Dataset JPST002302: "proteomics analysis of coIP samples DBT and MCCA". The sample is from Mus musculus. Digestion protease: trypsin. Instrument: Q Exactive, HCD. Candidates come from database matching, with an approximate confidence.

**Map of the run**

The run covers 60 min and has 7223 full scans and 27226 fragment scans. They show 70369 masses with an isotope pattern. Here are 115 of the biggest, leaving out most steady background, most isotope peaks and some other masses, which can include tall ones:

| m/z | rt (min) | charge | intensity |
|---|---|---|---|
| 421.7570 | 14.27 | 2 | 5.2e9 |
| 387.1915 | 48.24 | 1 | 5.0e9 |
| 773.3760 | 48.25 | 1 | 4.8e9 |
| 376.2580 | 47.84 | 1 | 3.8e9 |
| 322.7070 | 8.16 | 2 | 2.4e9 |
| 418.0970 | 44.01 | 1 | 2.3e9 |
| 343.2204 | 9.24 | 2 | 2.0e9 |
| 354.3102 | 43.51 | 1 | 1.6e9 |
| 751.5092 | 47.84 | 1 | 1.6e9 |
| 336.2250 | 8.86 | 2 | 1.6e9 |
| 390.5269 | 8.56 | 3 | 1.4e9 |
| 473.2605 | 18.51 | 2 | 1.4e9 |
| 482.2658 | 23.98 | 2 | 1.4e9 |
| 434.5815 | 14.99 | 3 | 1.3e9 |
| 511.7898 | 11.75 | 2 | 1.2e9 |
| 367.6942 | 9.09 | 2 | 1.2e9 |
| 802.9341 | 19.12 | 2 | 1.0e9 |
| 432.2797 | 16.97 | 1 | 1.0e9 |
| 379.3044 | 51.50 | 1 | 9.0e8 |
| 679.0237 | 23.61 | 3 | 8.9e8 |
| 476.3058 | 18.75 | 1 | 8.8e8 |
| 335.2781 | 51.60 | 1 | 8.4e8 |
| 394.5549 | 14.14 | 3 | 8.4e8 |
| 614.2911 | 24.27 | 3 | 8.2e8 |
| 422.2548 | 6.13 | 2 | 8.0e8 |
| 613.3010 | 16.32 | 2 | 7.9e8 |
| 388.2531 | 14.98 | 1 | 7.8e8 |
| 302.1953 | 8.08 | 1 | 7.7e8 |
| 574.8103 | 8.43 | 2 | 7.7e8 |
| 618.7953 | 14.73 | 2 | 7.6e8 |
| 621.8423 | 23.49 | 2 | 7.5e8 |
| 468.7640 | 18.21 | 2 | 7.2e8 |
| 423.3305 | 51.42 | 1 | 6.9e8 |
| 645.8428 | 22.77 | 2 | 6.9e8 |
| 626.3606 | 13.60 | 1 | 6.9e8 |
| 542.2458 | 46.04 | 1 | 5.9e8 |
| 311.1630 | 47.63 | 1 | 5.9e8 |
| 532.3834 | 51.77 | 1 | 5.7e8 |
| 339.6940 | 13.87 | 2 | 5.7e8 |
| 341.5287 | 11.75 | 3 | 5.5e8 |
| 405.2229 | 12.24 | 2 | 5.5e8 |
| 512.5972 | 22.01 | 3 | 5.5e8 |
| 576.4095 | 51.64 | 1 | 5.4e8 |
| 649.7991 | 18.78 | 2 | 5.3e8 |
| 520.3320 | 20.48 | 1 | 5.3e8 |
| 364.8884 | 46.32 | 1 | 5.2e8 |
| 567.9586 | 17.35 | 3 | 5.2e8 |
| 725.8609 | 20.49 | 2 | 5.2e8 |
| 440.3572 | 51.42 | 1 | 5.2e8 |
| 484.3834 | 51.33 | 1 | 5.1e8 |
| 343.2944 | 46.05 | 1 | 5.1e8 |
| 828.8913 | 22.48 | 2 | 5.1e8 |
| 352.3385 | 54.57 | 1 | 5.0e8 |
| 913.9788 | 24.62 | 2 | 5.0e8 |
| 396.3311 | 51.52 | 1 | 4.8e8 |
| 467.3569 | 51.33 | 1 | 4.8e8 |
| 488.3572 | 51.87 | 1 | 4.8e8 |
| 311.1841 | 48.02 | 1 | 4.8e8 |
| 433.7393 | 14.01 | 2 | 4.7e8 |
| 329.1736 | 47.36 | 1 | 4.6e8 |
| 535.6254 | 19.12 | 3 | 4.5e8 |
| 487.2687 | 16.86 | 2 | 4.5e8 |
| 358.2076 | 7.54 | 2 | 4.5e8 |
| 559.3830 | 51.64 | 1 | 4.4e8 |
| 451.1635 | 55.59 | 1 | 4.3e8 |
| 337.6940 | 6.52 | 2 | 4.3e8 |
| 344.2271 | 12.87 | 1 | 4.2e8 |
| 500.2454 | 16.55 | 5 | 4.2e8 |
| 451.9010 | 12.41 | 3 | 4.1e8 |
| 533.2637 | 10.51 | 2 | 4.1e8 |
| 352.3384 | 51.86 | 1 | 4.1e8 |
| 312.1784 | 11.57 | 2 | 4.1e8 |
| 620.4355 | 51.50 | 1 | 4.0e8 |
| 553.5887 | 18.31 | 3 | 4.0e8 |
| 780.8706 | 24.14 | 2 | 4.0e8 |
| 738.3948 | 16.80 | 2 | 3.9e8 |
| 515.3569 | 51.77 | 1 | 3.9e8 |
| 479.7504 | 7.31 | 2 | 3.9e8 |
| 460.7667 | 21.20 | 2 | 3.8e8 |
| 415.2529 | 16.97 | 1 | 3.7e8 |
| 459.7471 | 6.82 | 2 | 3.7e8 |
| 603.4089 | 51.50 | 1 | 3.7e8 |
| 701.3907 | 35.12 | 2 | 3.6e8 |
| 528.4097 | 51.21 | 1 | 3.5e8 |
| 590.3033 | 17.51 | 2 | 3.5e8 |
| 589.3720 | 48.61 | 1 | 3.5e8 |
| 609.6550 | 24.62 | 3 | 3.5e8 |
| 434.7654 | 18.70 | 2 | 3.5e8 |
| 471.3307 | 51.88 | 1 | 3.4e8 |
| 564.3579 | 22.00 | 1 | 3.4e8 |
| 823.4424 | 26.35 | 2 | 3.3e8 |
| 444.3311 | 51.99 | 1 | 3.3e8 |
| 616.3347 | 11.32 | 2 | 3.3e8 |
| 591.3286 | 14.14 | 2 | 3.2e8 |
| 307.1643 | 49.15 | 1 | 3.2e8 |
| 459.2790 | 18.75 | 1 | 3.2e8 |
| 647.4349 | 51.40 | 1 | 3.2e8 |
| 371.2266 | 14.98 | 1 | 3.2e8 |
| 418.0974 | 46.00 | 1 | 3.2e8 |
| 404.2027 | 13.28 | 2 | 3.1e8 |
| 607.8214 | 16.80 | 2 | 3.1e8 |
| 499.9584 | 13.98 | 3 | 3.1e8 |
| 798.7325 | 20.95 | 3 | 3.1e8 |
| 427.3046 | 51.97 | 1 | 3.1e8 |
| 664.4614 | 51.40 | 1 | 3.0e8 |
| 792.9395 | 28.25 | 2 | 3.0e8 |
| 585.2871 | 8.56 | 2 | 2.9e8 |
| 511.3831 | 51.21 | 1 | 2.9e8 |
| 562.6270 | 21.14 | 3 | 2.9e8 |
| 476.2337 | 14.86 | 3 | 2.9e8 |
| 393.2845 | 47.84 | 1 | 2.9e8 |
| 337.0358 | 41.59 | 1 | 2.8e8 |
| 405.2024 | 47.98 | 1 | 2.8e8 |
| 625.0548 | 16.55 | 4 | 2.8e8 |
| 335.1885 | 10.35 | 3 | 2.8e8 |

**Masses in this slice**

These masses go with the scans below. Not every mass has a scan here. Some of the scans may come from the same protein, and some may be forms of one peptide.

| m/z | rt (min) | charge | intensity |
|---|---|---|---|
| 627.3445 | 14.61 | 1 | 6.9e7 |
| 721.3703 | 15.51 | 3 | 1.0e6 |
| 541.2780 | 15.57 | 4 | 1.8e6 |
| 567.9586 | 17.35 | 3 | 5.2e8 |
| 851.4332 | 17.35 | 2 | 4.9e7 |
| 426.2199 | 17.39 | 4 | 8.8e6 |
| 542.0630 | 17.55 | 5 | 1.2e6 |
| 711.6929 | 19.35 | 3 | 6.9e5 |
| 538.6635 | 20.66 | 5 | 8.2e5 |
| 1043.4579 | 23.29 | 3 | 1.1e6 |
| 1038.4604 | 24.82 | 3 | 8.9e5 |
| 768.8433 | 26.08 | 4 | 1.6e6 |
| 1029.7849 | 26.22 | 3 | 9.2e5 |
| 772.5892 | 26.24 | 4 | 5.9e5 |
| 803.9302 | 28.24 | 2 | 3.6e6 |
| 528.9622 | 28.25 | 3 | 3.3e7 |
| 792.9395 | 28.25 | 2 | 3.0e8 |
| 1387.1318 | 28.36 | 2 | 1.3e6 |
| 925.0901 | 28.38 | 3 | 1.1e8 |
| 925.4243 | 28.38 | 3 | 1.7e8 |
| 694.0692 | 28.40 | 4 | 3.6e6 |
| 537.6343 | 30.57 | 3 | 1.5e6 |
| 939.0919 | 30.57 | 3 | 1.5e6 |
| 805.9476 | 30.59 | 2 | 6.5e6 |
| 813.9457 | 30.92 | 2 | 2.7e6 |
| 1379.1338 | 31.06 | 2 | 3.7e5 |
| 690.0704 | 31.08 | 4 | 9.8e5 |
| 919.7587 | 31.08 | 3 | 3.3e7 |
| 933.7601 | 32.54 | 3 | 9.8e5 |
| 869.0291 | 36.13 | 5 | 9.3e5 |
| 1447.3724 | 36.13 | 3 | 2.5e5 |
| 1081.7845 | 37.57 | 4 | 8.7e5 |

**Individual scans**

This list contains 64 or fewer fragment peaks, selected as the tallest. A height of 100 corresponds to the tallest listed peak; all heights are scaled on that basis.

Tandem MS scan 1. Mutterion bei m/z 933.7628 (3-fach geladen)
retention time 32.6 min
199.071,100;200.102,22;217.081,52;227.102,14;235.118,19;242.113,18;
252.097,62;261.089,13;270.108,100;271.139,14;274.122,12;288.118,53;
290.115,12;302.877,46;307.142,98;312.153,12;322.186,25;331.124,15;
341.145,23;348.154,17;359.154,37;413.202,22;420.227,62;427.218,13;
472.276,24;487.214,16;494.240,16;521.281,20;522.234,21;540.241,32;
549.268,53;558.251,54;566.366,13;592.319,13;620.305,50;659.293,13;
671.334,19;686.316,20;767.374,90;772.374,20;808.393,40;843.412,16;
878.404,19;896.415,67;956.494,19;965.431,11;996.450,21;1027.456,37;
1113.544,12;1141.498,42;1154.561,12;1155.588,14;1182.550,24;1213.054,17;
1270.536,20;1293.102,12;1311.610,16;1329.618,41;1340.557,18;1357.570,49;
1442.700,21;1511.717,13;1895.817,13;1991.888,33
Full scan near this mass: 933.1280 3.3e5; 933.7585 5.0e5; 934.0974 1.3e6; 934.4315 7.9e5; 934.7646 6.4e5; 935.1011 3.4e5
Interpreted peaks:
b3-18	270.108
b2-18	199.071
y2	307.142
y6	767.374
y7	896.415
y3	420.227
b6	558.251
y4	549.268
b3	288.118
b2	217.081
y5	620.305
y11	1357.570
y9	1141.498
b13	1329.618
b8	808.393
b4	359.154
y8	1027.456
y17	1991.888
b6-18	540.241
internal AIH	322.186
b12	1182.550
b4-18	341.145
internal AQ	200.102
b14	1442.700
internal PGYGF	522.234
y17^2+	996.450
y10	1270.536
internal HP	235.118
b7	671.334
y7-18	878.404
y11-17	1340.557
internal EFA	348.154
b5	487.214
b13-18	1311.610
internal SEN	331.124
internal AAQ	271.139
b15-18	1511.717
internal ME	261.089
a12	1154.561
internal LC[+57.0215]	274.122
y2-17	290.115
Rank 1: [+42.0106]-SSAAQAIHPGYGFLSENMEFAELC[+57.0215]K
Confidence in the match: fairly high, 85%

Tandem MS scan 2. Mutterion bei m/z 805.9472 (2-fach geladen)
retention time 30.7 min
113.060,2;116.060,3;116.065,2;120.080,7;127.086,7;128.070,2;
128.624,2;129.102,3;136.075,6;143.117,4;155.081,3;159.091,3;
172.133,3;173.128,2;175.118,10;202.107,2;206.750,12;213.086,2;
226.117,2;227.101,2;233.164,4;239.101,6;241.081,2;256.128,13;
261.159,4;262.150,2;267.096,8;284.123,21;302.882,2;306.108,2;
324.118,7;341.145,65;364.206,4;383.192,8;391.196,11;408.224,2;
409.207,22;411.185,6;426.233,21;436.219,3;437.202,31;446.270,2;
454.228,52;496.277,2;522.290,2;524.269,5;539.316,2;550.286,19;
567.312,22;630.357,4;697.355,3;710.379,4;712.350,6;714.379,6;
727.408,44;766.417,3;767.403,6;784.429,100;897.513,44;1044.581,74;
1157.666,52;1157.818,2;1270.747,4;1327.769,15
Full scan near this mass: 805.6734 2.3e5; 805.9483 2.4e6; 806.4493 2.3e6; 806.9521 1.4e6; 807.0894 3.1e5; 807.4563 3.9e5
Interpreted peaks:
y8	784.429
y10	1044.581
b3	341.145
b4	454.228
y11	1157.666
y7	727.408
y9	897.513
b4-17	437.202
b5	567.312
b2	284.123
a4	426.233
b5-17	550.286
y13	1327.769
a2	256.128
y1	175.118
b2-17	267.096
b3-17	324.118
a1	127.086
immonium F	120.080
b6	714.379
y8-17	767.403
y6	630.357
internal IF-28	233.164
y7-17	710.379
y7^2+	364.206
internal IF	261.159
y12	1270.747
b6-17	697.355
y8-18	766.417
b1	155.081
b4-18	436.219
a5	539.316
y4	446.270
Rank 1: [+26.0157]-QEGIIFIGPPSSAIR
Confidence in the match: fairly high, 90%

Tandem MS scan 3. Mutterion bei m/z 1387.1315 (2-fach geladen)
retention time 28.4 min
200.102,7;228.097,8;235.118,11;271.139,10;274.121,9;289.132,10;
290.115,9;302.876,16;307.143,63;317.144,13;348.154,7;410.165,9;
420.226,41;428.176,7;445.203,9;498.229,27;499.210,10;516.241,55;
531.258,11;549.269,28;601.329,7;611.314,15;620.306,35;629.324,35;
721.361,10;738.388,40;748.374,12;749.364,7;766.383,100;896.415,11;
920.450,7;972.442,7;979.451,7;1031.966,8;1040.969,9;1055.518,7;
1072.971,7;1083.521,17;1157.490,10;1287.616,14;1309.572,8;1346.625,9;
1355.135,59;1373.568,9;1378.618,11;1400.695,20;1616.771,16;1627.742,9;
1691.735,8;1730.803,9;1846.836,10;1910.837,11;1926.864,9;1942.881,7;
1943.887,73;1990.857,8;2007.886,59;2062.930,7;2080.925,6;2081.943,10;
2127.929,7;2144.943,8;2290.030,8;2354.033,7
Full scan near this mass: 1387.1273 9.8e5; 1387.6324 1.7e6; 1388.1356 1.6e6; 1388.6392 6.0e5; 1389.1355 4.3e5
Relative to scan 1, the neutral mass is about 26.02 Da lighter. The peaks in common include scan 1's y2, y3, y4, y5 and y7.
Interpreted peaks:
b8	766.383
y17-64	1943.887
y2	307.143
precursor-64^2+	1355.135
y17	2007.886
b6	516.241
y3	420.226
a8	738.388
b7	629.324
y5	620.306
y4	549.269
b6-18	498.229
b14	1400.695
b11	1083.521
b16	1616.771
b7-18	611.314
b13	1287.616
b4	317.144
b8-18	748.374
precursor-17^2+	1378.618
internal HP	235.118
y4-18	531.258
y16	1910.837
y7	896.415
internal AAQ	271.139
y16-64	1846.836
b6-17	499.210
y9	1157.490
y2-18	289.132
y11	1373.568
b17	1730.803
b5	445.203
y2-17	290.115
y18-64^2+	1040.969
internal LC[+57.0215]	274.121
y11-64	1309.572
b22-64	2290.030
y17-17	1990.857
b3-18	228.097
y18	2144.943
y18^2+	1072.971
b10	920.450
y8-64	979.451
internal AQ	200.102
b22	2354.033
b5-17	428.176
b19-64	1942.881
internal EFA	348.154
a11	1055.518
a7	601.329
y18-17	2127.929
Rank 1: SSAAQAIHPGYGFLSENM[+15.9949]EFAELC[+57.0215]K
Confidence in the match: high, 99%

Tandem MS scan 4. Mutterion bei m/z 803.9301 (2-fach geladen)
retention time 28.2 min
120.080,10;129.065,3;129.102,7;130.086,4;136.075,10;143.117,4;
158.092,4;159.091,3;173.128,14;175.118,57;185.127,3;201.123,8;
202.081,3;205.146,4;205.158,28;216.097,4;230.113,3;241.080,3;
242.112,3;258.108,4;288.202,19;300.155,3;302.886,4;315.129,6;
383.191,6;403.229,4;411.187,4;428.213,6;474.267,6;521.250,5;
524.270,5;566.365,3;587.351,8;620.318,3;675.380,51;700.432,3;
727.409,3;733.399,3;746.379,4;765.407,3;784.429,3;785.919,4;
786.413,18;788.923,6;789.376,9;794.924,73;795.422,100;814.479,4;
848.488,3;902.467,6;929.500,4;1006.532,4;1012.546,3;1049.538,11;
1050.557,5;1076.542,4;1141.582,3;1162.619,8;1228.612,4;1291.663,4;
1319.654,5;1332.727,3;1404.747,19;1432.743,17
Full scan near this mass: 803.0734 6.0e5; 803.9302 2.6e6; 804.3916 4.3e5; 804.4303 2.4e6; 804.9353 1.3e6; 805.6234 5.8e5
Interpreted peaks: no ion series assigned
Rank 1: unassigned

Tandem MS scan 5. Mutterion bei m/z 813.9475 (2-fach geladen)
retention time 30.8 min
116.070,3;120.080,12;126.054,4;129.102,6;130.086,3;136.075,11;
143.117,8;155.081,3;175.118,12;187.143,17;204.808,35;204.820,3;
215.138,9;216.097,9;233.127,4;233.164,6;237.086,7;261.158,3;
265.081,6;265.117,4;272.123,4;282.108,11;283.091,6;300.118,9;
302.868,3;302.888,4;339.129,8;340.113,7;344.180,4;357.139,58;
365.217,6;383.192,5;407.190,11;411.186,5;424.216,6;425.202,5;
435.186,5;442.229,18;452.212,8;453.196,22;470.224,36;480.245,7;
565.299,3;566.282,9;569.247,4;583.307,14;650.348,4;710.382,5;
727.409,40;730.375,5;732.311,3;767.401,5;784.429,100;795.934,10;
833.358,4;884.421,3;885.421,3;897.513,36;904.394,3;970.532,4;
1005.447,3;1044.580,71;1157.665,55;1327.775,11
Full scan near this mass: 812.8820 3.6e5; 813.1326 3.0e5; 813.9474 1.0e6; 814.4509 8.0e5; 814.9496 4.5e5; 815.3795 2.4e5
Relative to scan 2, the neutral mass is about 16.00 Da heavier. Shared peaks include that scan's y1, y7, y8, y9, y10, y11 and y13. Shifted by that mass: that scan's b2 to 300.118, b3 to 357.139, b4 to 470.224, b5 to 583.307, b6 to 730.375.
Interpreted peaks:
y8	784.429
y10	1044.580
b3	357.139
y11	1157.665
y7	727.409
b4	470.224
y9	897.513
b4-17	453.196
a4	442.229
b5	583.307
y1	175.118
immonium F	120.080
y13	1327.775
b2-18	282.108
b5-17	566.282
b2	300.118
b3-18	339.129
b4-18	452.212
b3-17	340.113
b2-17	283.091
internal IGPP	365.217
internal IF-28	233.164
b6	730.375
y8-17	767.401
y7-17	710.382
a2	272.123
b5-18	565.299
internal IF	261.158
internal GP	155.081
Rank 1: [+42.0106]-QEGIIFIGPPSSAIR
Confidence in the match: medium, 65%

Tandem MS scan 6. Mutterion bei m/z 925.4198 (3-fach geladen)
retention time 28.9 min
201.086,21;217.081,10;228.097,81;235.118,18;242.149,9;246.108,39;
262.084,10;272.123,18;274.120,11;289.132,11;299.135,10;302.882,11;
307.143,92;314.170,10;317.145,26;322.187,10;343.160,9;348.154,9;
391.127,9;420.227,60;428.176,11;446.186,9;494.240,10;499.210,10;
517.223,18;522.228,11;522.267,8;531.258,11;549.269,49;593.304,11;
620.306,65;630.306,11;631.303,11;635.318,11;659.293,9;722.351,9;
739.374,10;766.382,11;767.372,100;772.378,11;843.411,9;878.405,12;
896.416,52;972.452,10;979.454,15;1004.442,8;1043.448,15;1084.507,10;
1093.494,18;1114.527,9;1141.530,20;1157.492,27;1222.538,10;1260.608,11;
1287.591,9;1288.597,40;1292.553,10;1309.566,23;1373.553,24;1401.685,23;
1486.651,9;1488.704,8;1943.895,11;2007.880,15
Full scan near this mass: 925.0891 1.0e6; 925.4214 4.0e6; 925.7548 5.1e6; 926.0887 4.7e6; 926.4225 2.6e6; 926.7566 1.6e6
Relative to scan 3, the neutral mass is about 0.99 Da heavier. Shared peaks include that scan's b4, y2, y3, y4, y5, y7, y9 and y11. Moved by the same mass: that scan's b5 to 446.186, b6 to 517.223, b7 to 630.306, b8 to 767.372, b11 to 1084.507.
Interpreted peaks:
b8	767.372
y2	307.143
b3-18	228.097
y5	620.306
y3	420.227
y7	896.416
y4	549.269
b13	1288.597
b3	246.108
y9	1157.492
b4	317.145
y11	1373.553
b14	1401.685
y11-64	1309.566
internal AQ[+0.9840]	201.086
b12	1141.530
internal AAQ[+0.9840]	272.123
internal HP	235.118
y9-64	1093.494
b6	517.223
y8	1043.448
b19	2007.880
y8-64	979.454
y7-18	878.405
y4-18	531.258
internal LC[+57.0215]	274.120
y8^2+	522.228
b7	630.306
y2-18	289.132
b5-18	428.176
internal PGYGFL	635.318
internal NM[+15.9949]	262.084
b11	1084.507
b4-18	299.135
b6-18	499.210
internal SE	217.081
y10-64	1222.538
internal AIH	322.187
a8	739.374
internal Q[+0.9840]AI	314.170
internal AAQ[+0.9840]A	343.160
b5	446.186
internal EFA	348.154
internal ENM[+15.9949]	391.127
y12	1486.651
b15	1488.704
b19^2+	1004.442
Rank 1: SSAAQ[+0.9840]AIHPGYGFLSENM[+15.9949]EFAELC[+57.0215]K
Confidence in the match: high, 99%

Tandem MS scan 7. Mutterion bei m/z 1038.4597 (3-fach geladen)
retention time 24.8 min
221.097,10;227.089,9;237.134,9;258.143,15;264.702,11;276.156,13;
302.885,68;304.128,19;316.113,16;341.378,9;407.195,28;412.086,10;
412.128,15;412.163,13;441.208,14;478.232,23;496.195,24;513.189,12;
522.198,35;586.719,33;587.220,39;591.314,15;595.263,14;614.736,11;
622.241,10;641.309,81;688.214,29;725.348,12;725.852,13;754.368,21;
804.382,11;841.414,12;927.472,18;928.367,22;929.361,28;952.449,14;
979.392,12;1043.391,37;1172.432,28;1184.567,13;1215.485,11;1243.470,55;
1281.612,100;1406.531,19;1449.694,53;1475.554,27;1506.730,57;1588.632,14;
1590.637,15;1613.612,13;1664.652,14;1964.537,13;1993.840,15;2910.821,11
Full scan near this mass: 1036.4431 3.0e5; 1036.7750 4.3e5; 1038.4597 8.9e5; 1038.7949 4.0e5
Interpreted peaks:
y11	1281.612
y11^2+	641.309
y14	1506.730
y13	1449.694
b10^2+	587.220
b8	929.361
y3	407.195
y4	478.232
y6	754.368
internal ADE	316.113
y2-18	258.143
y5	591.314
b14-17	1590.637
b15	1664.652
internal PSQQ	441.208
y8-17	952.449
y10	1184.567
y2	276.156
y13^2+ iso1	725.852
b4	513.189
y7	841.414
y13^2+	725.348
internal HV	237.134
Rank 1: [+43.0058]-NSMHVDMADEAYSIGPAPSQQSYLAMEK
Confidence in the match: very low, 25%

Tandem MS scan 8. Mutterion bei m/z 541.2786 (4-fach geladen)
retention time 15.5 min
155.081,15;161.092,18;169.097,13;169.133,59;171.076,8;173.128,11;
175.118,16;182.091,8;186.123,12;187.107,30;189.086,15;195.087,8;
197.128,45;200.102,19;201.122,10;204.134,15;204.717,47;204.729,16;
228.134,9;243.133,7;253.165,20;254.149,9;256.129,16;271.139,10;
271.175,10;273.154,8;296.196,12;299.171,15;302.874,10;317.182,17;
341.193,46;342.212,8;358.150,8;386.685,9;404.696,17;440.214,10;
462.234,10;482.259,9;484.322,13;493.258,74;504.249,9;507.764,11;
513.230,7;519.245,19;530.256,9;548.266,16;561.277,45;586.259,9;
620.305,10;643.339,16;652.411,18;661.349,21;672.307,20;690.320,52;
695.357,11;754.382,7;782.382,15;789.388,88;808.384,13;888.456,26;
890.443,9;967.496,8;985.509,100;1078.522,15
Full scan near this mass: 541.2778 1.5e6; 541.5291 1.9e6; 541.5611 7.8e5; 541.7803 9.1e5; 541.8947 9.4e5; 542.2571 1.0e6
Interpreted peaks:
y9	985.509
y7	789.388
y9^2+	493.258
internal VP-28	169.133
y6	690.320
y3	341.193
internal VP	197.128
y5	561.277
y2-17	187.107
y8	888.456
b6	661.349
y6-18	672.307
internal AAG	200.102
a2	161.092
b7^2+	404.696
b6-18	643.339
b5	548.266
b11	1078.522
internal AAGV	299.171
y2	204.134
b2	189.086
b7	808.384
y2-18	186.123
internal VPV	296.196
internal SI-28	173.128
b8^2+	440.214
internal AAAG	271.139
internal SI	201.122
internal AGV	228.134
y7-17^2+	386.685
internal GVP	254.149
b5-18	530.256
internal PVVEG	482.259
y9-18	967.496
internal SK[+57.0215]	273.154
internal GYH	358.150
b2-18	171.076
internal HG	195.087
Rank 1: STSK[+57.0215]SIM[+15.9949]AAAGVPVVEGYHGK
Confidence in the match: medium, 70%

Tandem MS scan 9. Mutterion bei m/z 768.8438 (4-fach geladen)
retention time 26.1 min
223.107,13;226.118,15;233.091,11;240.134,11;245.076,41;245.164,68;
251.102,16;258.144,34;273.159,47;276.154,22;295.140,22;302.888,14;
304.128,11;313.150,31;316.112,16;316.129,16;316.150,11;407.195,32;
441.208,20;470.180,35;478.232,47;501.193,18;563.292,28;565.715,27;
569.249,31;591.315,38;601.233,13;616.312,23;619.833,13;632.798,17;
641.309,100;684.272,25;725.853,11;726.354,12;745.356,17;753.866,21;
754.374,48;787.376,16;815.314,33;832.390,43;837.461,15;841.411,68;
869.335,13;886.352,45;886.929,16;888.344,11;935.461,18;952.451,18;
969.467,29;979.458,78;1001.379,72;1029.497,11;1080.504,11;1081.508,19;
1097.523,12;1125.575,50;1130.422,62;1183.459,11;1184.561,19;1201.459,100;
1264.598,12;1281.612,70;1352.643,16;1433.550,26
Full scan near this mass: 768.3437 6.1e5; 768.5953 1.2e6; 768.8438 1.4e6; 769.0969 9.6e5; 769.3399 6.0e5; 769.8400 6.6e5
Interpreted peaks:
y11^2+	641.309
b11	1201.459
b9	1001.379
y11	1281.612
y7	841.411
b10	1130.422
y6	754.374
y4	478.232
b8	886.352
internal DE	245.076
y5	591.315
b4	470.180
y2-18	258.144
b7	815.314
y3	407.195
internal PSQ	313.150
b5	569.249
y8	969.467
b10^2+	565.715
b13-18	1433.550
b6	684.272
internal PSQ-18	295.140
y2	276.154
y14^2+	753.866
internal PSQQ	441.208
y9-17 iso1	1081.508
y10	1184.561
b9^2+	501.193
y8-17	952.451
y17^2+	935.461
y14-17^2+	745.356
y11-17^2+	632.798
internal YS	251.102
y12	1352.643
internal ADE	316.112
internal GPA	226.118
internal YS-28	223.107
b11^2+	601.233
y9	1097.523
internal YS-18	233.091
y9-17	1080.504
b11-18	1183.459
Rank 1: NSMHVDMADEAYSIGPAPSQQSYLAMEK selected as M+2
Confidence in the match: high, 99%

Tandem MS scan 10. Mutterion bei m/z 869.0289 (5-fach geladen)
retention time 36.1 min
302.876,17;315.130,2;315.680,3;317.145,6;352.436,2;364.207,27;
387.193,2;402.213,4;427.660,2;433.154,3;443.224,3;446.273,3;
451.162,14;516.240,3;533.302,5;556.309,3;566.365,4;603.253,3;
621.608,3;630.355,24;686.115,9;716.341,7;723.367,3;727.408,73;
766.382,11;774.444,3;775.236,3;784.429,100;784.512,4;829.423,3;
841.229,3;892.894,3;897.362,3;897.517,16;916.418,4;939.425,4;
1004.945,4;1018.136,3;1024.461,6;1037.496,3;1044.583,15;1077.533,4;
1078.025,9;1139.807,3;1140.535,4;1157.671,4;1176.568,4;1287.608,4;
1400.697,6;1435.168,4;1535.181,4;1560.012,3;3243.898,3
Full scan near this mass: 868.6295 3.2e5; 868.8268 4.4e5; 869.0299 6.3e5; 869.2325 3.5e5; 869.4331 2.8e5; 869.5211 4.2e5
Interpreted peaks:
y8	784.429
y7	727.408
y7^2+	364.207
y6	630.355
y9	897.517
y10	1044.583
b8	766.382
b4	317.145
b14	1400.697
y5	533.302
b12	1140.535
b13	1287.608
y11	1157.671
b28^2+	1535.181
internal LC[+57.0215]K	402.213
b18^2+	939.425
y4	446.273
internal KQEG	443.224
y6^2+	315.680
b6	516.240
internal QEG	315.130
Rank 1: SSAAQAIHPGYGFLSENM[+15.9949]EFAELC[+57.0215]KQEGIIFIGPPSSAIR selected as M+2
Confidence in the match: fairly high, 90%

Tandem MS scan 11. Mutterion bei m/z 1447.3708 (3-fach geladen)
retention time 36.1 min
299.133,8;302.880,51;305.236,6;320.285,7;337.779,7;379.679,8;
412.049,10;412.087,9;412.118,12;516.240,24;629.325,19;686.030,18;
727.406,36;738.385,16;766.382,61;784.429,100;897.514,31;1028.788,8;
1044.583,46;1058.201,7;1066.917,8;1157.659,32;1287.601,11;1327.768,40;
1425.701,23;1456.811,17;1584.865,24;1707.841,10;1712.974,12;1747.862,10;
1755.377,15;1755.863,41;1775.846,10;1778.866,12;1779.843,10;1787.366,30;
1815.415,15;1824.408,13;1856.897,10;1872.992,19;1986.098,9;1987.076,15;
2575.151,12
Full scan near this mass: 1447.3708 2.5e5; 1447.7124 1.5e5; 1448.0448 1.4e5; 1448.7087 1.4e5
Interpreted peaks:
y8	784.429
b8	766.382
y10	1044.583
y13	1327.768
y7	727.406
y11	1157.659
y9	897.514
y32^2+	1787.366
b6	516.240
y15	1584.865
precursor-64^3+	1425.701
y17	1872.992
b7	629.325
y14	1456.811
a8	738.385
y32-64^2+	1755.377
y32-17^2+	1778.866
y16	1712.974
b13	1287.601
y18	1986.098
b4-18	299.133
Rank 1: SSAAQAIHPGYGFLSENM[+15.9949]EFAELC[+57.0215]KQEGIIFIGPPSSAIR selected as M+1
Confidence in the match: medium, 80%
Next best: SSAAQAIHP[+15.9949]GYGFLSENMEFAELC[+57.0215]KQEGIIFIGPPSSAIR selected as M+1 - very low, 5%
Positional isomers that this scan does not fully resolve.

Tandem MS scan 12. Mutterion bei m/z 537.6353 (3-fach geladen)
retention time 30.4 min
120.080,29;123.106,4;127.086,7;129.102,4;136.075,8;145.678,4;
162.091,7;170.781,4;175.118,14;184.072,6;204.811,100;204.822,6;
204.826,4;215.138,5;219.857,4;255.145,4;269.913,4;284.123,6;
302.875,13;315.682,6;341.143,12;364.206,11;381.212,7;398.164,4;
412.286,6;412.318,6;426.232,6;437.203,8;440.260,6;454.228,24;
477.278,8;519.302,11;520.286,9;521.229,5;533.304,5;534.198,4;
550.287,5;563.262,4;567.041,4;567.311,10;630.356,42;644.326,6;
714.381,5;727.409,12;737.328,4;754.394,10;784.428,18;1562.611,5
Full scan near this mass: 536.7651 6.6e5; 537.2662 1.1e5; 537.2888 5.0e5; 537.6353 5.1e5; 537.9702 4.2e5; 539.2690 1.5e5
The same neutral mass as scan 2, at another charge and at about the same time. Recurring here: scan 2's b4, b5, b6, y1, y6, y7, y7^2+ and y8.
Interpreted peaks:
y6	630.356
immonium F	120.080
b4	454.228
y8	784.428
y1	175.118
y7	727.409
b3	341.143
y7^2+	364.206
b5	567.311
b4-17	437.203
a1	127.086
a4	426.232
y6^2+	315.682
b2	284.123
b5-17	550.287
y5	533.304
b6	714.381
Rank 1: [+26.0157]-QEGIIFIGPPSSAIR
Confidence in the match: fairly high, 90%

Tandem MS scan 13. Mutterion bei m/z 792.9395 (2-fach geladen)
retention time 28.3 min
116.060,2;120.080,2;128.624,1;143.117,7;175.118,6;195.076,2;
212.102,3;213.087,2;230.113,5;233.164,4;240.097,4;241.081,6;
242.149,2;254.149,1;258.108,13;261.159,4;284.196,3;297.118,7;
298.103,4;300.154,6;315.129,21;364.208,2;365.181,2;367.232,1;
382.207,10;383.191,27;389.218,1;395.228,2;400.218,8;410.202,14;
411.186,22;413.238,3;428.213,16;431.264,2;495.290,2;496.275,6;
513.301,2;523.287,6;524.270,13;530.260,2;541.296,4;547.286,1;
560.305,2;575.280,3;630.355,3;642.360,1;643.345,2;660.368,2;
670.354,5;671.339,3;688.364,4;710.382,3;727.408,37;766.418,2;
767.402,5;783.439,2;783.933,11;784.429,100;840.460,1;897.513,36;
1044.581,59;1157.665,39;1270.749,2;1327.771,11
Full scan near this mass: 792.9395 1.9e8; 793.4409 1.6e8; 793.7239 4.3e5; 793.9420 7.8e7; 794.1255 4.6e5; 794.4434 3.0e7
Compared with scan 2, the neutral mass is about 26.02 Da lighter. Recurring here: that scan's y7, y7^2+, y8, y9, y10, y11, y12 and y13. Shifted by that mass: scan 2's b2 to 258.108, b3 to 315.129, b4 to 428.213, b5 to 541.296, b6 to 688.364.
Interpreted peaks:
y8	784.429
y10	1044.581
y11	1157.665
y7	727.408
y9	897.513
b4-17	411.186
b3	315.129
b4	428.213
b4-18	410.202
b2	258.108
b5-17	524.270
y13	1327.771
precursor-18^2+	783.933
a4	400.218
b3-18	297.118
y1	175.118
b5-18	523.287
internal EGI	300.154
b2-17	241.081
a2	230.113
y8-17	767.402
b6-18	670.354
internal IF	261.159
b2-18	240.097
internal IF-28	233.164
b3-17	298.103
b5	541.296
b6	688.364
b6-17	671.339
y7-17	710.382
y6	630.355
internal GII	284.196
internal EGII	413.238
y12	1270.749
y7^2+	364.208
a5	513.301
a6	660.368
immonium F	120.080
y8-18	766.418
internal GIIF	431.264
b7-18	783.439
b8-18	840.460
Rank 1: QEGIIFIGPPSSAIR
Confidence in the match: high, 99%

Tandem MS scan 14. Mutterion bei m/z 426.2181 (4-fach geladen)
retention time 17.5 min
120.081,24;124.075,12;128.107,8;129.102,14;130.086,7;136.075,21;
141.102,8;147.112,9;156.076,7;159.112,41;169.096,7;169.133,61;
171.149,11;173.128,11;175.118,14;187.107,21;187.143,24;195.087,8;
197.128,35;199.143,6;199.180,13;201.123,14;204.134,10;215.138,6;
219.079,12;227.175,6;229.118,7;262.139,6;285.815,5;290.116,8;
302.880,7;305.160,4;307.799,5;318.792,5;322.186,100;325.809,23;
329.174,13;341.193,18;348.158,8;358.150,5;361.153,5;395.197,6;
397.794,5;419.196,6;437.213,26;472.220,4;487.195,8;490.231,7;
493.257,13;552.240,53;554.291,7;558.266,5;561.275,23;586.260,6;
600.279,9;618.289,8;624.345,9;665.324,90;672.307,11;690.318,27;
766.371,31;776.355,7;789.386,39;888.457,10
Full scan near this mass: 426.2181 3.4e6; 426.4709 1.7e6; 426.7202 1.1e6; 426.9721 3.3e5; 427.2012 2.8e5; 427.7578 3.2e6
Interpreted peaks:
y7	789.386
y6	690.318
y2-17	187.107
immonium Y	136.075
y3	341.193
b2	201.123
y1-18	129.102
y9^3+	329.174
y9^2+	493.257
y6-18	672.307
a2	173.128
y8	888.457
y2	204.134
y1	147.112
b7-18	600.279
b7	618.289
b3	348.158
internal EGYH	487.195
internal M[+15.9949]AA	290.116
y1-17	130.086
b7-64	554.291
b5	490.231
b4	419.196
y7^2+	395.197
internal GYH	358.150
internal M[+15.9949]AAA	361.153
b5-18	472.220
Rank 1: SIM[+15.9949]AAAGVPVVEGYHGK
Confidence in the match: fairly high, 90%

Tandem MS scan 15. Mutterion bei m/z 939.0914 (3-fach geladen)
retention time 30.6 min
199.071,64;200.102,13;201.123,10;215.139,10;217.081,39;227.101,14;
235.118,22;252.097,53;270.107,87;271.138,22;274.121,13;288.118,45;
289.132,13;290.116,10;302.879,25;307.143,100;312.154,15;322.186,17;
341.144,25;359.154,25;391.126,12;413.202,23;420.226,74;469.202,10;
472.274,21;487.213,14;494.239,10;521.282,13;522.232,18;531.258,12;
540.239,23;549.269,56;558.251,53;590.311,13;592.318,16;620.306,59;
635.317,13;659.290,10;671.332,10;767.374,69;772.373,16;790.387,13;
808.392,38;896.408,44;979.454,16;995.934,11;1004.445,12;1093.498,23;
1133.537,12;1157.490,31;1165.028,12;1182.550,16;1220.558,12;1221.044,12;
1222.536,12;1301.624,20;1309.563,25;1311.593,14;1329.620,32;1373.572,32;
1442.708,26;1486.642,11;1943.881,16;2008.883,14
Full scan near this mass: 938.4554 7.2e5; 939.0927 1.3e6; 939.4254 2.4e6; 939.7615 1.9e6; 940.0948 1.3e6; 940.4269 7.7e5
Against scan 1, the neutral mass is about 15.99 Da heavier. Recurring here: scan 1's b13, b14, y2, y3, y4, y5, y6 and y7. Moved by the same mass, divided by the ion's charge: that scan's y9 to 1157.490, y11 to 1373.572, y17^2+ to 1004.445.
Interpreted peaks:
y2	307.143
b3-18	270.107
y3	420.226
y6	767.374
b2-18	199.071
y5	620.306
y4	549.269
b6	558.251
b3	288.118
y7	896.408
b2	217.081
b8	808.392
b13	1329.620
y11	1373.572
y9	1157.490
b14	1442.708
y11-64	1309.563
b4	359.154
b4-18	341.144
y9-64	1093.498
b6-18	540.239
internal HP	235.118
internal AAQ	271.138
a13	1301.624
y8^2+	522.232
internal AIH	322.186
b12	1182.550
y17-64	1943.881
y8-64	979.454
b5	487.213
internal PGYGFL	635.317
internal AQ	200.102
b8-18	790.387
internal LC[+57.0215]	274.121
y2-18	289.132
y4-18	531.258
internal ENM[+15.9949]	391.126
y21-17^2+	1220.558
y20^2+	1165.028
y17^2+	1004.445
y10-64	1222.536
y12	1486.642
y17-17^2+	995.934
b5-18	469.202
y2-17	290.116
internal LS	201.123
b7	671.332
Rank 1: [+42.0106]-SSAAQAIHPGYGFLSENM[+15.9949]EFAELC[+57.0215]K
Confidence in the match: fairly high, 85%

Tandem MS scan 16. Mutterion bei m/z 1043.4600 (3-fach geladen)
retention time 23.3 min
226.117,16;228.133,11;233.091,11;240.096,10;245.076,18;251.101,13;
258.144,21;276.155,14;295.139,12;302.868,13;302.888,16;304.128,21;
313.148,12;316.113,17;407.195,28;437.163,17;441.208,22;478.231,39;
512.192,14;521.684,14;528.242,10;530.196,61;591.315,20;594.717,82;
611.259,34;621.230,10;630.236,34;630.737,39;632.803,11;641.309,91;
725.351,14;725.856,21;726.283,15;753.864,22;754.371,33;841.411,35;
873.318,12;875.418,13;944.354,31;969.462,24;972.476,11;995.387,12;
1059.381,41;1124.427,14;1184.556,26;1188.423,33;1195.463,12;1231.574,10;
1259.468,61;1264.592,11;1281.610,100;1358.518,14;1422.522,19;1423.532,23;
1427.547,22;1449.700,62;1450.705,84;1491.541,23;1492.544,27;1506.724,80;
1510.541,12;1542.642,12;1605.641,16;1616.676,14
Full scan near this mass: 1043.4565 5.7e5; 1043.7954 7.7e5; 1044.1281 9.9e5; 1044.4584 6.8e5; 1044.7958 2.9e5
Interpreted peaks:
y11	1281.610
y11^2+	641.309
y13 iso1	1450.705
b10^2+	594.717
y14	1506.724
y13	1449.700
b9^2+	530.196
b11	1259.468
b9	1059.381
b11^2+ iso1	630.737
y4	478.231
y7	841.411
b11^2+	630.236
b5	611.259
b10	1188.423
y6	754.371
b8	944.354
y3	407.195
b13-17	1492.544
y10	1184.556
y8	969.462
b13-18	1491.541
b12 iso1	1423.532
y14^2+	753.864
internal PSQQ	441.208
y2-18	258.144
y13^2+ iso1	725.856
y5	591.315
b12	1422.522
internal DE	245.076
internal ADE	316.113
b7^2+	437.163
internal GPA	226.117
b6	726.283
y2	276.155
b10-64	1124.427
b9-17^2+	521.684
b4	512.192
y13^2+	725.351
internal YS	251.101
b9-64	995.387
b7	873.318
internal PSQ-18	295.139
b11-64	1195.463
internal PSQ	313.148
internal YS-18	233.091
y11-17	1264.592
y11-17^2+	632.803
internal PSQQS	528.242
b11-18^2+	621.230
Rank 1: [+42.0106]-NSMHVDM[+15.9949]ADEAYSIGPAPSQQSYLAMEK
Confidence in the match: very low, 35%

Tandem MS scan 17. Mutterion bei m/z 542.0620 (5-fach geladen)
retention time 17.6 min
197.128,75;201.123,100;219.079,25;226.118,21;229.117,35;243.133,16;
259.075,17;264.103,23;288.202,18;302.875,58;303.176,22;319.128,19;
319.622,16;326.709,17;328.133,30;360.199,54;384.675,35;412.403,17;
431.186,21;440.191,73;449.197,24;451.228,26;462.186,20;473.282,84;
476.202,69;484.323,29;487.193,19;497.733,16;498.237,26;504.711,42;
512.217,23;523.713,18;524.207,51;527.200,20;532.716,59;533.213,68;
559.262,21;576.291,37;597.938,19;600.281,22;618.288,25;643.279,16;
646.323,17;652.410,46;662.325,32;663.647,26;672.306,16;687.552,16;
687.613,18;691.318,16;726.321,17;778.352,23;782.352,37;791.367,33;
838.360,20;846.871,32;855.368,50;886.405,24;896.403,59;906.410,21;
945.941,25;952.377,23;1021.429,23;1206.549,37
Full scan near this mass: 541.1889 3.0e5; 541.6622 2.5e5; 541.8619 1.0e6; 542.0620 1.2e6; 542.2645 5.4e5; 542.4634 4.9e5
Interpreted peaks:
b2	201.123
y15^2+	896.403
y13^2+	782.352
y4	576.291
y10	1206.549
y14^2+	846.871
y16^2+	945.941
b7	618.288
y8	1021.429
y6	778.352
b7-18	600.281
y4-17	559.262
y7	906.410
y14-17^2+	838.360
internal EGYH	487.193
y15^3+	597.938
y2	288.202
y11^2+	672.306
y5	691.318
Rank 1: SIM[+15.9949]AAAGVPVVEGYHGKDQSDQC[+57.0215]LR selected as M+2
Confidence in the match: high, 99%

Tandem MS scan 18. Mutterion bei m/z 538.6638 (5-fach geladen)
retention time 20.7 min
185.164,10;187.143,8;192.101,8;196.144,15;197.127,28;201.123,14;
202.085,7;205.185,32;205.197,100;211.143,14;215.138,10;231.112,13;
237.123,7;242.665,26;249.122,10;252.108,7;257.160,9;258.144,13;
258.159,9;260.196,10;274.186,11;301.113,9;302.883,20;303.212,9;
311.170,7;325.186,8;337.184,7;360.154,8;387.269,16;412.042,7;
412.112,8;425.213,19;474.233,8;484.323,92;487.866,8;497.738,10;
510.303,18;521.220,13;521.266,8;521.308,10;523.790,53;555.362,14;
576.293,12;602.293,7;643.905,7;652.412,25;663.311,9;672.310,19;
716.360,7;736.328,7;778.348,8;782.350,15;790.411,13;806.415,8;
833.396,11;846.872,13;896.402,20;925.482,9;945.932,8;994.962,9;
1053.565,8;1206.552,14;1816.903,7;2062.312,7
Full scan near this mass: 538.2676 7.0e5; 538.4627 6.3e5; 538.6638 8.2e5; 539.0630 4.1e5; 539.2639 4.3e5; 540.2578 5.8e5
Interpreted peaks:
y15^2+	896.402
y11^2+	672.310
y13^2+	782.350
b2	201.123
y10	1206.552
y14^2+	846.872
y4	576.293
y17^3+	663.311
y6	778.348
b5	474.233
y16^2+	945.932
b7	602.293
Rank 1: SIMAAAGVPVVEGYHGKDQSDQC[+57.0215]LR selected as M+1
Confidence in the match: high, 99%

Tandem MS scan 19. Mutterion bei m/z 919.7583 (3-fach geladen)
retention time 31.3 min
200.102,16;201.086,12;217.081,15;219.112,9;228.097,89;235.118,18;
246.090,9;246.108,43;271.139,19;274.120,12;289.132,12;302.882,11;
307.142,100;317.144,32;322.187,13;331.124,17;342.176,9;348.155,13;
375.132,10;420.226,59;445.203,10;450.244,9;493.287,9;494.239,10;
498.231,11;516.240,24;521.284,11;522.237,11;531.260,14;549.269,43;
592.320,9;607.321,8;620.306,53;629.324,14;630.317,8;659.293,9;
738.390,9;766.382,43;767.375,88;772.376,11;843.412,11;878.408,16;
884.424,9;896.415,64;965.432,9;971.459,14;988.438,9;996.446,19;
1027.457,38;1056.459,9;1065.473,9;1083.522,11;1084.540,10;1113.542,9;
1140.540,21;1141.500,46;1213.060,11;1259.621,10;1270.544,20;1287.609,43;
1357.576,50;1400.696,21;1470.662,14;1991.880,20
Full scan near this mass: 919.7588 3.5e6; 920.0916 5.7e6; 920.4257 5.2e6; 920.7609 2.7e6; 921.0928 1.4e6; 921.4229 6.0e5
Compared with scan 3, the neutral mass is about 16.00 Da lighter. Recurring here: scan 3's b11, b13, b14, y2, y3, y4, y5 and y7. Moved by the same mass: that scan's y9 to 1141.500, y11 to 1357.576, y17 to 1991.880.
Interpreted peaks:
y2	307.142
b3-18	228.097
y6	767.375
y7	896.415
y3	420.226
y5	620.306
y11	1357.576
y9	1141.500
b8	766.382
y4	549.269
b13	1287.609
b3	246.108
y8	1027.457
b4	317.144
b6	516.240
b12	1140.540
b14	1400.696
y17	1991.880
y10	1270.544
internal AAQ	271.139
y17^2+	996.446
internal HP	235.118
internal SEN	331.124
internal AQ	200.102
y7-18	878.408
internal SE	217.081
y4-18	531.260
b7	629.324
y12	1470.662
internal AIH	322.187
internal EFA	348.155
internal LC[+57.0215]	274.120
y2-18	289.132
internal AE	201.086
b11	1083.522
b6-18	498.231
internal PGYGF	522.237
a13	1259.621
internal ENM	375.132
b5	445.203
internal QAIH	450.244
internal NM	246.090
a8	738.390
internal FA	219.112
internal AAQA	342.176
y18-17^2+	1056.459
Rank 1: SSAAQAIHPGYGFLSENMEFAELC[+57.0215]K
Confidence in the match: high, 99%

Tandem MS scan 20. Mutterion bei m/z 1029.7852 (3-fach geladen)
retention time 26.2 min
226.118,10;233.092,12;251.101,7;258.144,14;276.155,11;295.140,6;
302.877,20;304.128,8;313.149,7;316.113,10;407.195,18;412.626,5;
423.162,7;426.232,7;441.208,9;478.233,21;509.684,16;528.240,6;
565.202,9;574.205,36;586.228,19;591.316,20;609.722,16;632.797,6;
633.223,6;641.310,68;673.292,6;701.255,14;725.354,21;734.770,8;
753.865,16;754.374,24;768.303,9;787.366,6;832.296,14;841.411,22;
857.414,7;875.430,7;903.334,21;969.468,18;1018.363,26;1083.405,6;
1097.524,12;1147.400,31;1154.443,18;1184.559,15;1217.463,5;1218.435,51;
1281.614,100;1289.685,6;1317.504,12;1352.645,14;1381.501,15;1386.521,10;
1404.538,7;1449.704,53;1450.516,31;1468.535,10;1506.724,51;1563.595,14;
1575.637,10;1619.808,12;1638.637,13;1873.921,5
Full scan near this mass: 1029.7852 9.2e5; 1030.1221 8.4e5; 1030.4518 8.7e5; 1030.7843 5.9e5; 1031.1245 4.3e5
Interpreted peaks:
y11	1281.614
y11^2+	641.310
y13	1449.704
y14	1506.724
b11	1218.435
b10^2+	574.205
b13-18	1450.516
b10	1147.400
b9	1018.363
y6	754.374
y7	841.411
b8	903.334
y4	478.233
y13^2+	725.354
y5	591.316
b5	586.228
y8	969.468
y3	407.195
b11-64	1154.443
y14^2+	753.865
b11^2+	609.722
b9^2+	509.684
y10	1184.559
b12	1381.501
y2-18	258.144
y12	1352.645
b14-18	1563.595
b6	701.255
b7	832.296
b15	1638.637
b12-64	1317.504
internal YS-18	233.092
y15	1619.808
y9	1097.524
y2	276.155
internal GPA	226.118
b13	1468.535
internal ADE	316.113
internal PSQQ	441.208
b10-18^2+	565.202
b13^2+	734.770
internal PSQ	313.149
b13-64	1404.538
internal YS	251.101
b4-64	423.162
y11-17^2+	632.797
internal PSQ-18	295.140
internal PSQQS	528.240
b10-64	1083.405
Rank 1: N[+0.9840]SM[+15.9949]HVDMADEAYSIGPAPSQQSYLAMEK
Confidence in the match: fairly high, 85%

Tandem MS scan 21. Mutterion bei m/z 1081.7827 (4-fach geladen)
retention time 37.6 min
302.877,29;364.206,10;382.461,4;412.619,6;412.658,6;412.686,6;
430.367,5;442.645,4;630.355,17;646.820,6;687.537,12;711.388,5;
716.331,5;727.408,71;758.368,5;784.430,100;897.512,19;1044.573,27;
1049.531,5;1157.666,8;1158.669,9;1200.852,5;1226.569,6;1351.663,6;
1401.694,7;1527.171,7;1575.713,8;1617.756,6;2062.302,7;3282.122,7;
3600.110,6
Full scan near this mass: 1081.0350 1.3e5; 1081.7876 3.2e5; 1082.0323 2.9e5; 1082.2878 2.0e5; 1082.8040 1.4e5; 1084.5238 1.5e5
Interpreted peaks:
y8	784.430
y7	727.408
y10	1044.573
y9	897.512
y6	630.355
y7^2+	364.206
y11 iso1	1158.669
y11	1157.666
b28^2+	1527.171
Rank 1: SSAAQAIHPGYGFLSENMEFAELC[+57.0215]KQEGIIFIGPPSSAIR selected as M+1
Confidence in the match: very low, 35%
Next best: SSAAQ[+0.9840]AIHPGYGFLSENMEFAELC[+57.0215]KQEGIIFIGPPSSAIR - very low, 15%
Deamidation and a 13C precursor both add about 1 Da.

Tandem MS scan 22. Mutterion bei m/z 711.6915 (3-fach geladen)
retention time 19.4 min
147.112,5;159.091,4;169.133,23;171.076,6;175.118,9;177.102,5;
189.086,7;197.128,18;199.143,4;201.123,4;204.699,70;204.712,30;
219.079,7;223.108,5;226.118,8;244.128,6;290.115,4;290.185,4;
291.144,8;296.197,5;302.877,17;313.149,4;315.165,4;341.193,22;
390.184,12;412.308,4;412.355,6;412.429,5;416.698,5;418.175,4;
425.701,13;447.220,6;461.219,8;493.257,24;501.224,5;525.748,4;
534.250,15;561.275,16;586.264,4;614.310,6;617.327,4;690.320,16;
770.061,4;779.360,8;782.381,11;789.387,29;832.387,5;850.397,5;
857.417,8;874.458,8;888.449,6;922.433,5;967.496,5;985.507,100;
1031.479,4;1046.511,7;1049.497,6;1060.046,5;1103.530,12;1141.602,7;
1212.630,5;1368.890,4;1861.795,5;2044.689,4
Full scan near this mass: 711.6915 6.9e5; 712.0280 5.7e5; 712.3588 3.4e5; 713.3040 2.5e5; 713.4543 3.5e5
Interpreted peaks:
y9	985.507
y7	789.387
y9^2+	493.257
internal VP-28	169.133
y3	341.193
internal VP	197.128
y5	561.275
y6	690.320
b8^2+	425.701
b7^2+	390.184
internal KS[+27.9949]-18	226.118
b7	779.360
b9^2+	461.219
y11	1141.602
b2	189.086
internal M[+15.9949]A	219.079
internal KS[+27.9949]	244.128
b2-18	171.076
b11	1049.497
y8	888.449
b6-18	614.310
b8-18	832.387
b5-18	501.224
y1	147.112
b8	850.397
y9-18	967.496
y12	1212.630
internal VPV	296.197
b8-18^2+	416.698
internal VV	199.143
b11-18	1031.479
internal M[+15.9949]AA	290.115
Rank 1: STSKS[+27.9949]IM[+15.9949]AAAGVPVVEGYHGK
Confidence in the match: low, 45%
Next best: STS[+27.9949]KSIM[+15.9949]AAAGVPVVEGYHGK - low, 40%
Positional isomers that this scan does not fully resolve.

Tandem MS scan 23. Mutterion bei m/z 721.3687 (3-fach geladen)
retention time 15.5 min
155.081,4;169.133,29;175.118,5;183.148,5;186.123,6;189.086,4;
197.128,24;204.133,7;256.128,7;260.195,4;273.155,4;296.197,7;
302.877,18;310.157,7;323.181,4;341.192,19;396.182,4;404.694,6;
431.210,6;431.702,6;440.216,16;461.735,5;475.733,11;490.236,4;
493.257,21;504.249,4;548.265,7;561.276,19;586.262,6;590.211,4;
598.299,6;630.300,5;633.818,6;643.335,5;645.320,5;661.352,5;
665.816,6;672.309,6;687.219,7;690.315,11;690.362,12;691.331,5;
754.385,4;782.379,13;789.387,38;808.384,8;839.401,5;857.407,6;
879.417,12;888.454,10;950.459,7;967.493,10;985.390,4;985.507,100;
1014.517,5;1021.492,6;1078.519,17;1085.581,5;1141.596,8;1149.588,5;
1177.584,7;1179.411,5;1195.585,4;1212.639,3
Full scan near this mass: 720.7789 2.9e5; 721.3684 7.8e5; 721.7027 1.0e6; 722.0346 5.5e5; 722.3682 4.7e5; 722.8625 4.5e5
Relative to scan 14, the neutral mass is about 460.24 Da heavier. The peaks in common include that scan's y2, y3, y6, y7, y8 and y9^2+. Moved by the same mass: scan 14's b2 to 661.352 (b6 here), b3 to 808.384 (b7 here), b4 to 879.417 (b8 here), b5 to 950.459 (b9 here), b7 to 1078.519 (b11 here).
Interpreted peaks:
y9	985.507
y7	789.387
internal VP-28	169.133
internal VP	197.128
y9^2+	493.257
y3	341.192
y5	561.276
b11	1078.519
b8^2+	440.216
b8	879.417
y6	690.315
b9^2+	475.733
y9-18	967.493
y8	888.454
y11	1141.596
b7	808.384
b5	548.265
b9	950.459
b12	1177.584
internal VPV	296.197
y2	204.133
b7^2+	404.694
b8-18^2+	431.210
b10	1021.492
b8-17^2+	431.702
y6-18	672.309
y2-18	186.123
y13-17^2+	633.818
b6-18	643.335
internal PVVEGY	645.320
a12	1149.588
b6	661.352
b11-64	1014.517
b7-17^2+	396.182
internal SK[+57.0215]	273.155
b2	189.086
y3-18	323.181
y12	1212.639
Rank 1: STSK[+57.0215]SIM[+15.9949]AAAGVPVVEGYHGK
Confidence in the match: medium, 70%

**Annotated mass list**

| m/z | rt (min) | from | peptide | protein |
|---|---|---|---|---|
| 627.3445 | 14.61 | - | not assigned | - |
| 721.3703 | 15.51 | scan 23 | STSK[+57.0215]SIM[+15.9949]AAAGVPVVEGYHGK (uncertain) | Mccc1, if the peptide is right |
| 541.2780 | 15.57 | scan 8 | STSK[+57.0215]SIM[+15.9949]AAAGVPVVEGYHGK (uncertain) | Mccc1, if the peptide is right |
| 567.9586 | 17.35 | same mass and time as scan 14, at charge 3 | SIM[+15.9949]AAAGVPVVEGYHGK | Mccc1 |
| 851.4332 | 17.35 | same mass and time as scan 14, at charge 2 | SIM[+15.9949]AAAGVPVVEGYHGK | Mccc1 |
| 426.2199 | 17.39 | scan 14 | SIM[+15.9949]AAAGVPVVEGYHGK | Mccc1 |
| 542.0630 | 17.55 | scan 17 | SIM[+15.9949]AAAGVPVVEGYHGKDQSDQC[+57.0215]LR selected as M+2 | Mccc1 |
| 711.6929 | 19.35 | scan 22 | STSKS[+27.9949]IM[+15.9949]AAAGVPVVEGYHGK (site uncertain) | Mccc1 |
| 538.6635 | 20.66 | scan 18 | SIMAAAGVPVVEGYHGKDQSDQC[+57.0215]LR selected as M+1 | Mccc1 |
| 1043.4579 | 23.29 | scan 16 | [+42.0106]-NSMHVDM[+15.9949]ADEAYSIGPAPSQQSYLAMEK (only a guess) | Mccc1, if the peptide is right |
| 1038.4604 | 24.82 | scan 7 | [+43.0058]-NSMHVDMADEAYSIGPAPSQQSYLAMEK (only a guess) | Mccc1, if the peptide is right |
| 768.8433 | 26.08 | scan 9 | NSMHVDMADEAYSIGPAPSQQSYLAMEK selected as M+2 | Mccc1 |
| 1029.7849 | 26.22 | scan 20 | N[+0.9840]SM[+15.9949]HVDMADEAYSIGPAPSQQSYLAMEK | Mccc1 |
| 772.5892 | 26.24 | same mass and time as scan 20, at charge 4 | N[+0.9840]SM[+15.9949]HVDMADEAYSIGPAPSQQSYLAMEK | Mccc1 |
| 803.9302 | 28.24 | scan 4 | not assigned | - |
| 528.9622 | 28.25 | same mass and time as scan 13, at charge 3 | QEGIIFIGPPSSAIR | Mccc1 |
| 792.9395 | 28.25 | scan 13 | QEGIIFIGPPSSAIR | Mccc1 |
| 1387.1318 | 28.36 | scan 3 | SSAAQAIHPGYGFLSENM[+15.9949]EFAELC[+57.0215]K | Mccc1 |
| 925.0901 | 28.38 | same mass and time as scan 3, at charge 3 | SSAAQAIHPGYGFLSENM[+15.9949]EFAELC[+57.0215]K | Mccc1 |
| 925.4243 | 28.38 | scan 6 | SSAAQ[+0.9840]AIHPGYGFLSENM[+15.9949]EFAELC[+57.0215]K | Mccc1 |
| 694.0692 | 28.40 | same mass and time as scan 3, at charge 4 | SSAAQAIHPGYGFLSENM[+15.9949]EFAELC[+57.0215]K | Mccc1 |
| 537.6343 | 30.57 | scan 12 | [+26.0157]-QEGIIFIGPPSSAIR | Mccc1 |
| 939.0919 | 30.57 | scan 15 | [+42.0106]-SSAAQAIHPGYGFLSENM[+15.9949]EFAELC[+57.0215]K | Mccc1 |
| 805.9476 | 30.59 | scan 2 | [+26.0157]-QEGIIFIGPPSSAIR | Mccc1 |
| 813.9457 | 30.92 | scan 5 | [+42.0106]-QEGIIFIGPPSSAIR (uncertain) | Mccc1, if the peptide is right |
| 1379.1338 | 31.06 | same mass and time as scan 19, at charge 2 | SSAAQAIHPGYGFLSENMEFAELC[+57.0215]K | Mccc1 |
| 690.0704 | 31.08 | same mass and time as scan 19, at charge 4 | SSAAQAIHPGYGFLSENMEFAELC[+57.0215]K | Mccc1 |
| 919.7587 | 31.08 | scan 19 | SSAAQAIHPGYGFLSENMEFAELC[+57.0215]K | Mccc1 |
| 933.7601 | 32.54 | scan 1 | [+42.0106]-SSAAQAIHPGYGFLSENMEFAELC[+57.0215]K | Mccc1 |
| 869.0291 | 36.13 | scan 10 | SSAAQAIHPGYGFLSENM[+15.9949]EFAELC[+57.0215]KQEGIIFIGPPSSAIR selected as M+2 | Mccc1 |
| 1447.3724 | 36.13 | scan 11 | SSAAQAIHPGYGFLSENM[+15.9949]EFAELC[+57.0215]KQEGIIFIGPPSSAIR selected as M+1 (site uncertain) | Mccc1 |
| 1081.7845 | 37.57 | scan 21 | SSAAQAIHPGYGFLSENMEFAELC[+57.0215]KQEGIIFIGPPSSAIR selected as M+1 (only a guess) | Mccc1, if the peptide is right |

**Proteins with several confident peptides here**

- Scans 1, 2, 3, 6, 9, 10, 11, 12, 13, 14, 15, 17, 18, 19, 20 and 22: 7 peptides of Methylcrotonoyl-CoA carboxylase subunit alpha, mitochondrial (Mccc1, Q99MR8). These scans cover residues 81-108, 115-154 and 160-188 of its 717 residues. Scans 5, 7, 8, 16, 21 and 23 may belong here too.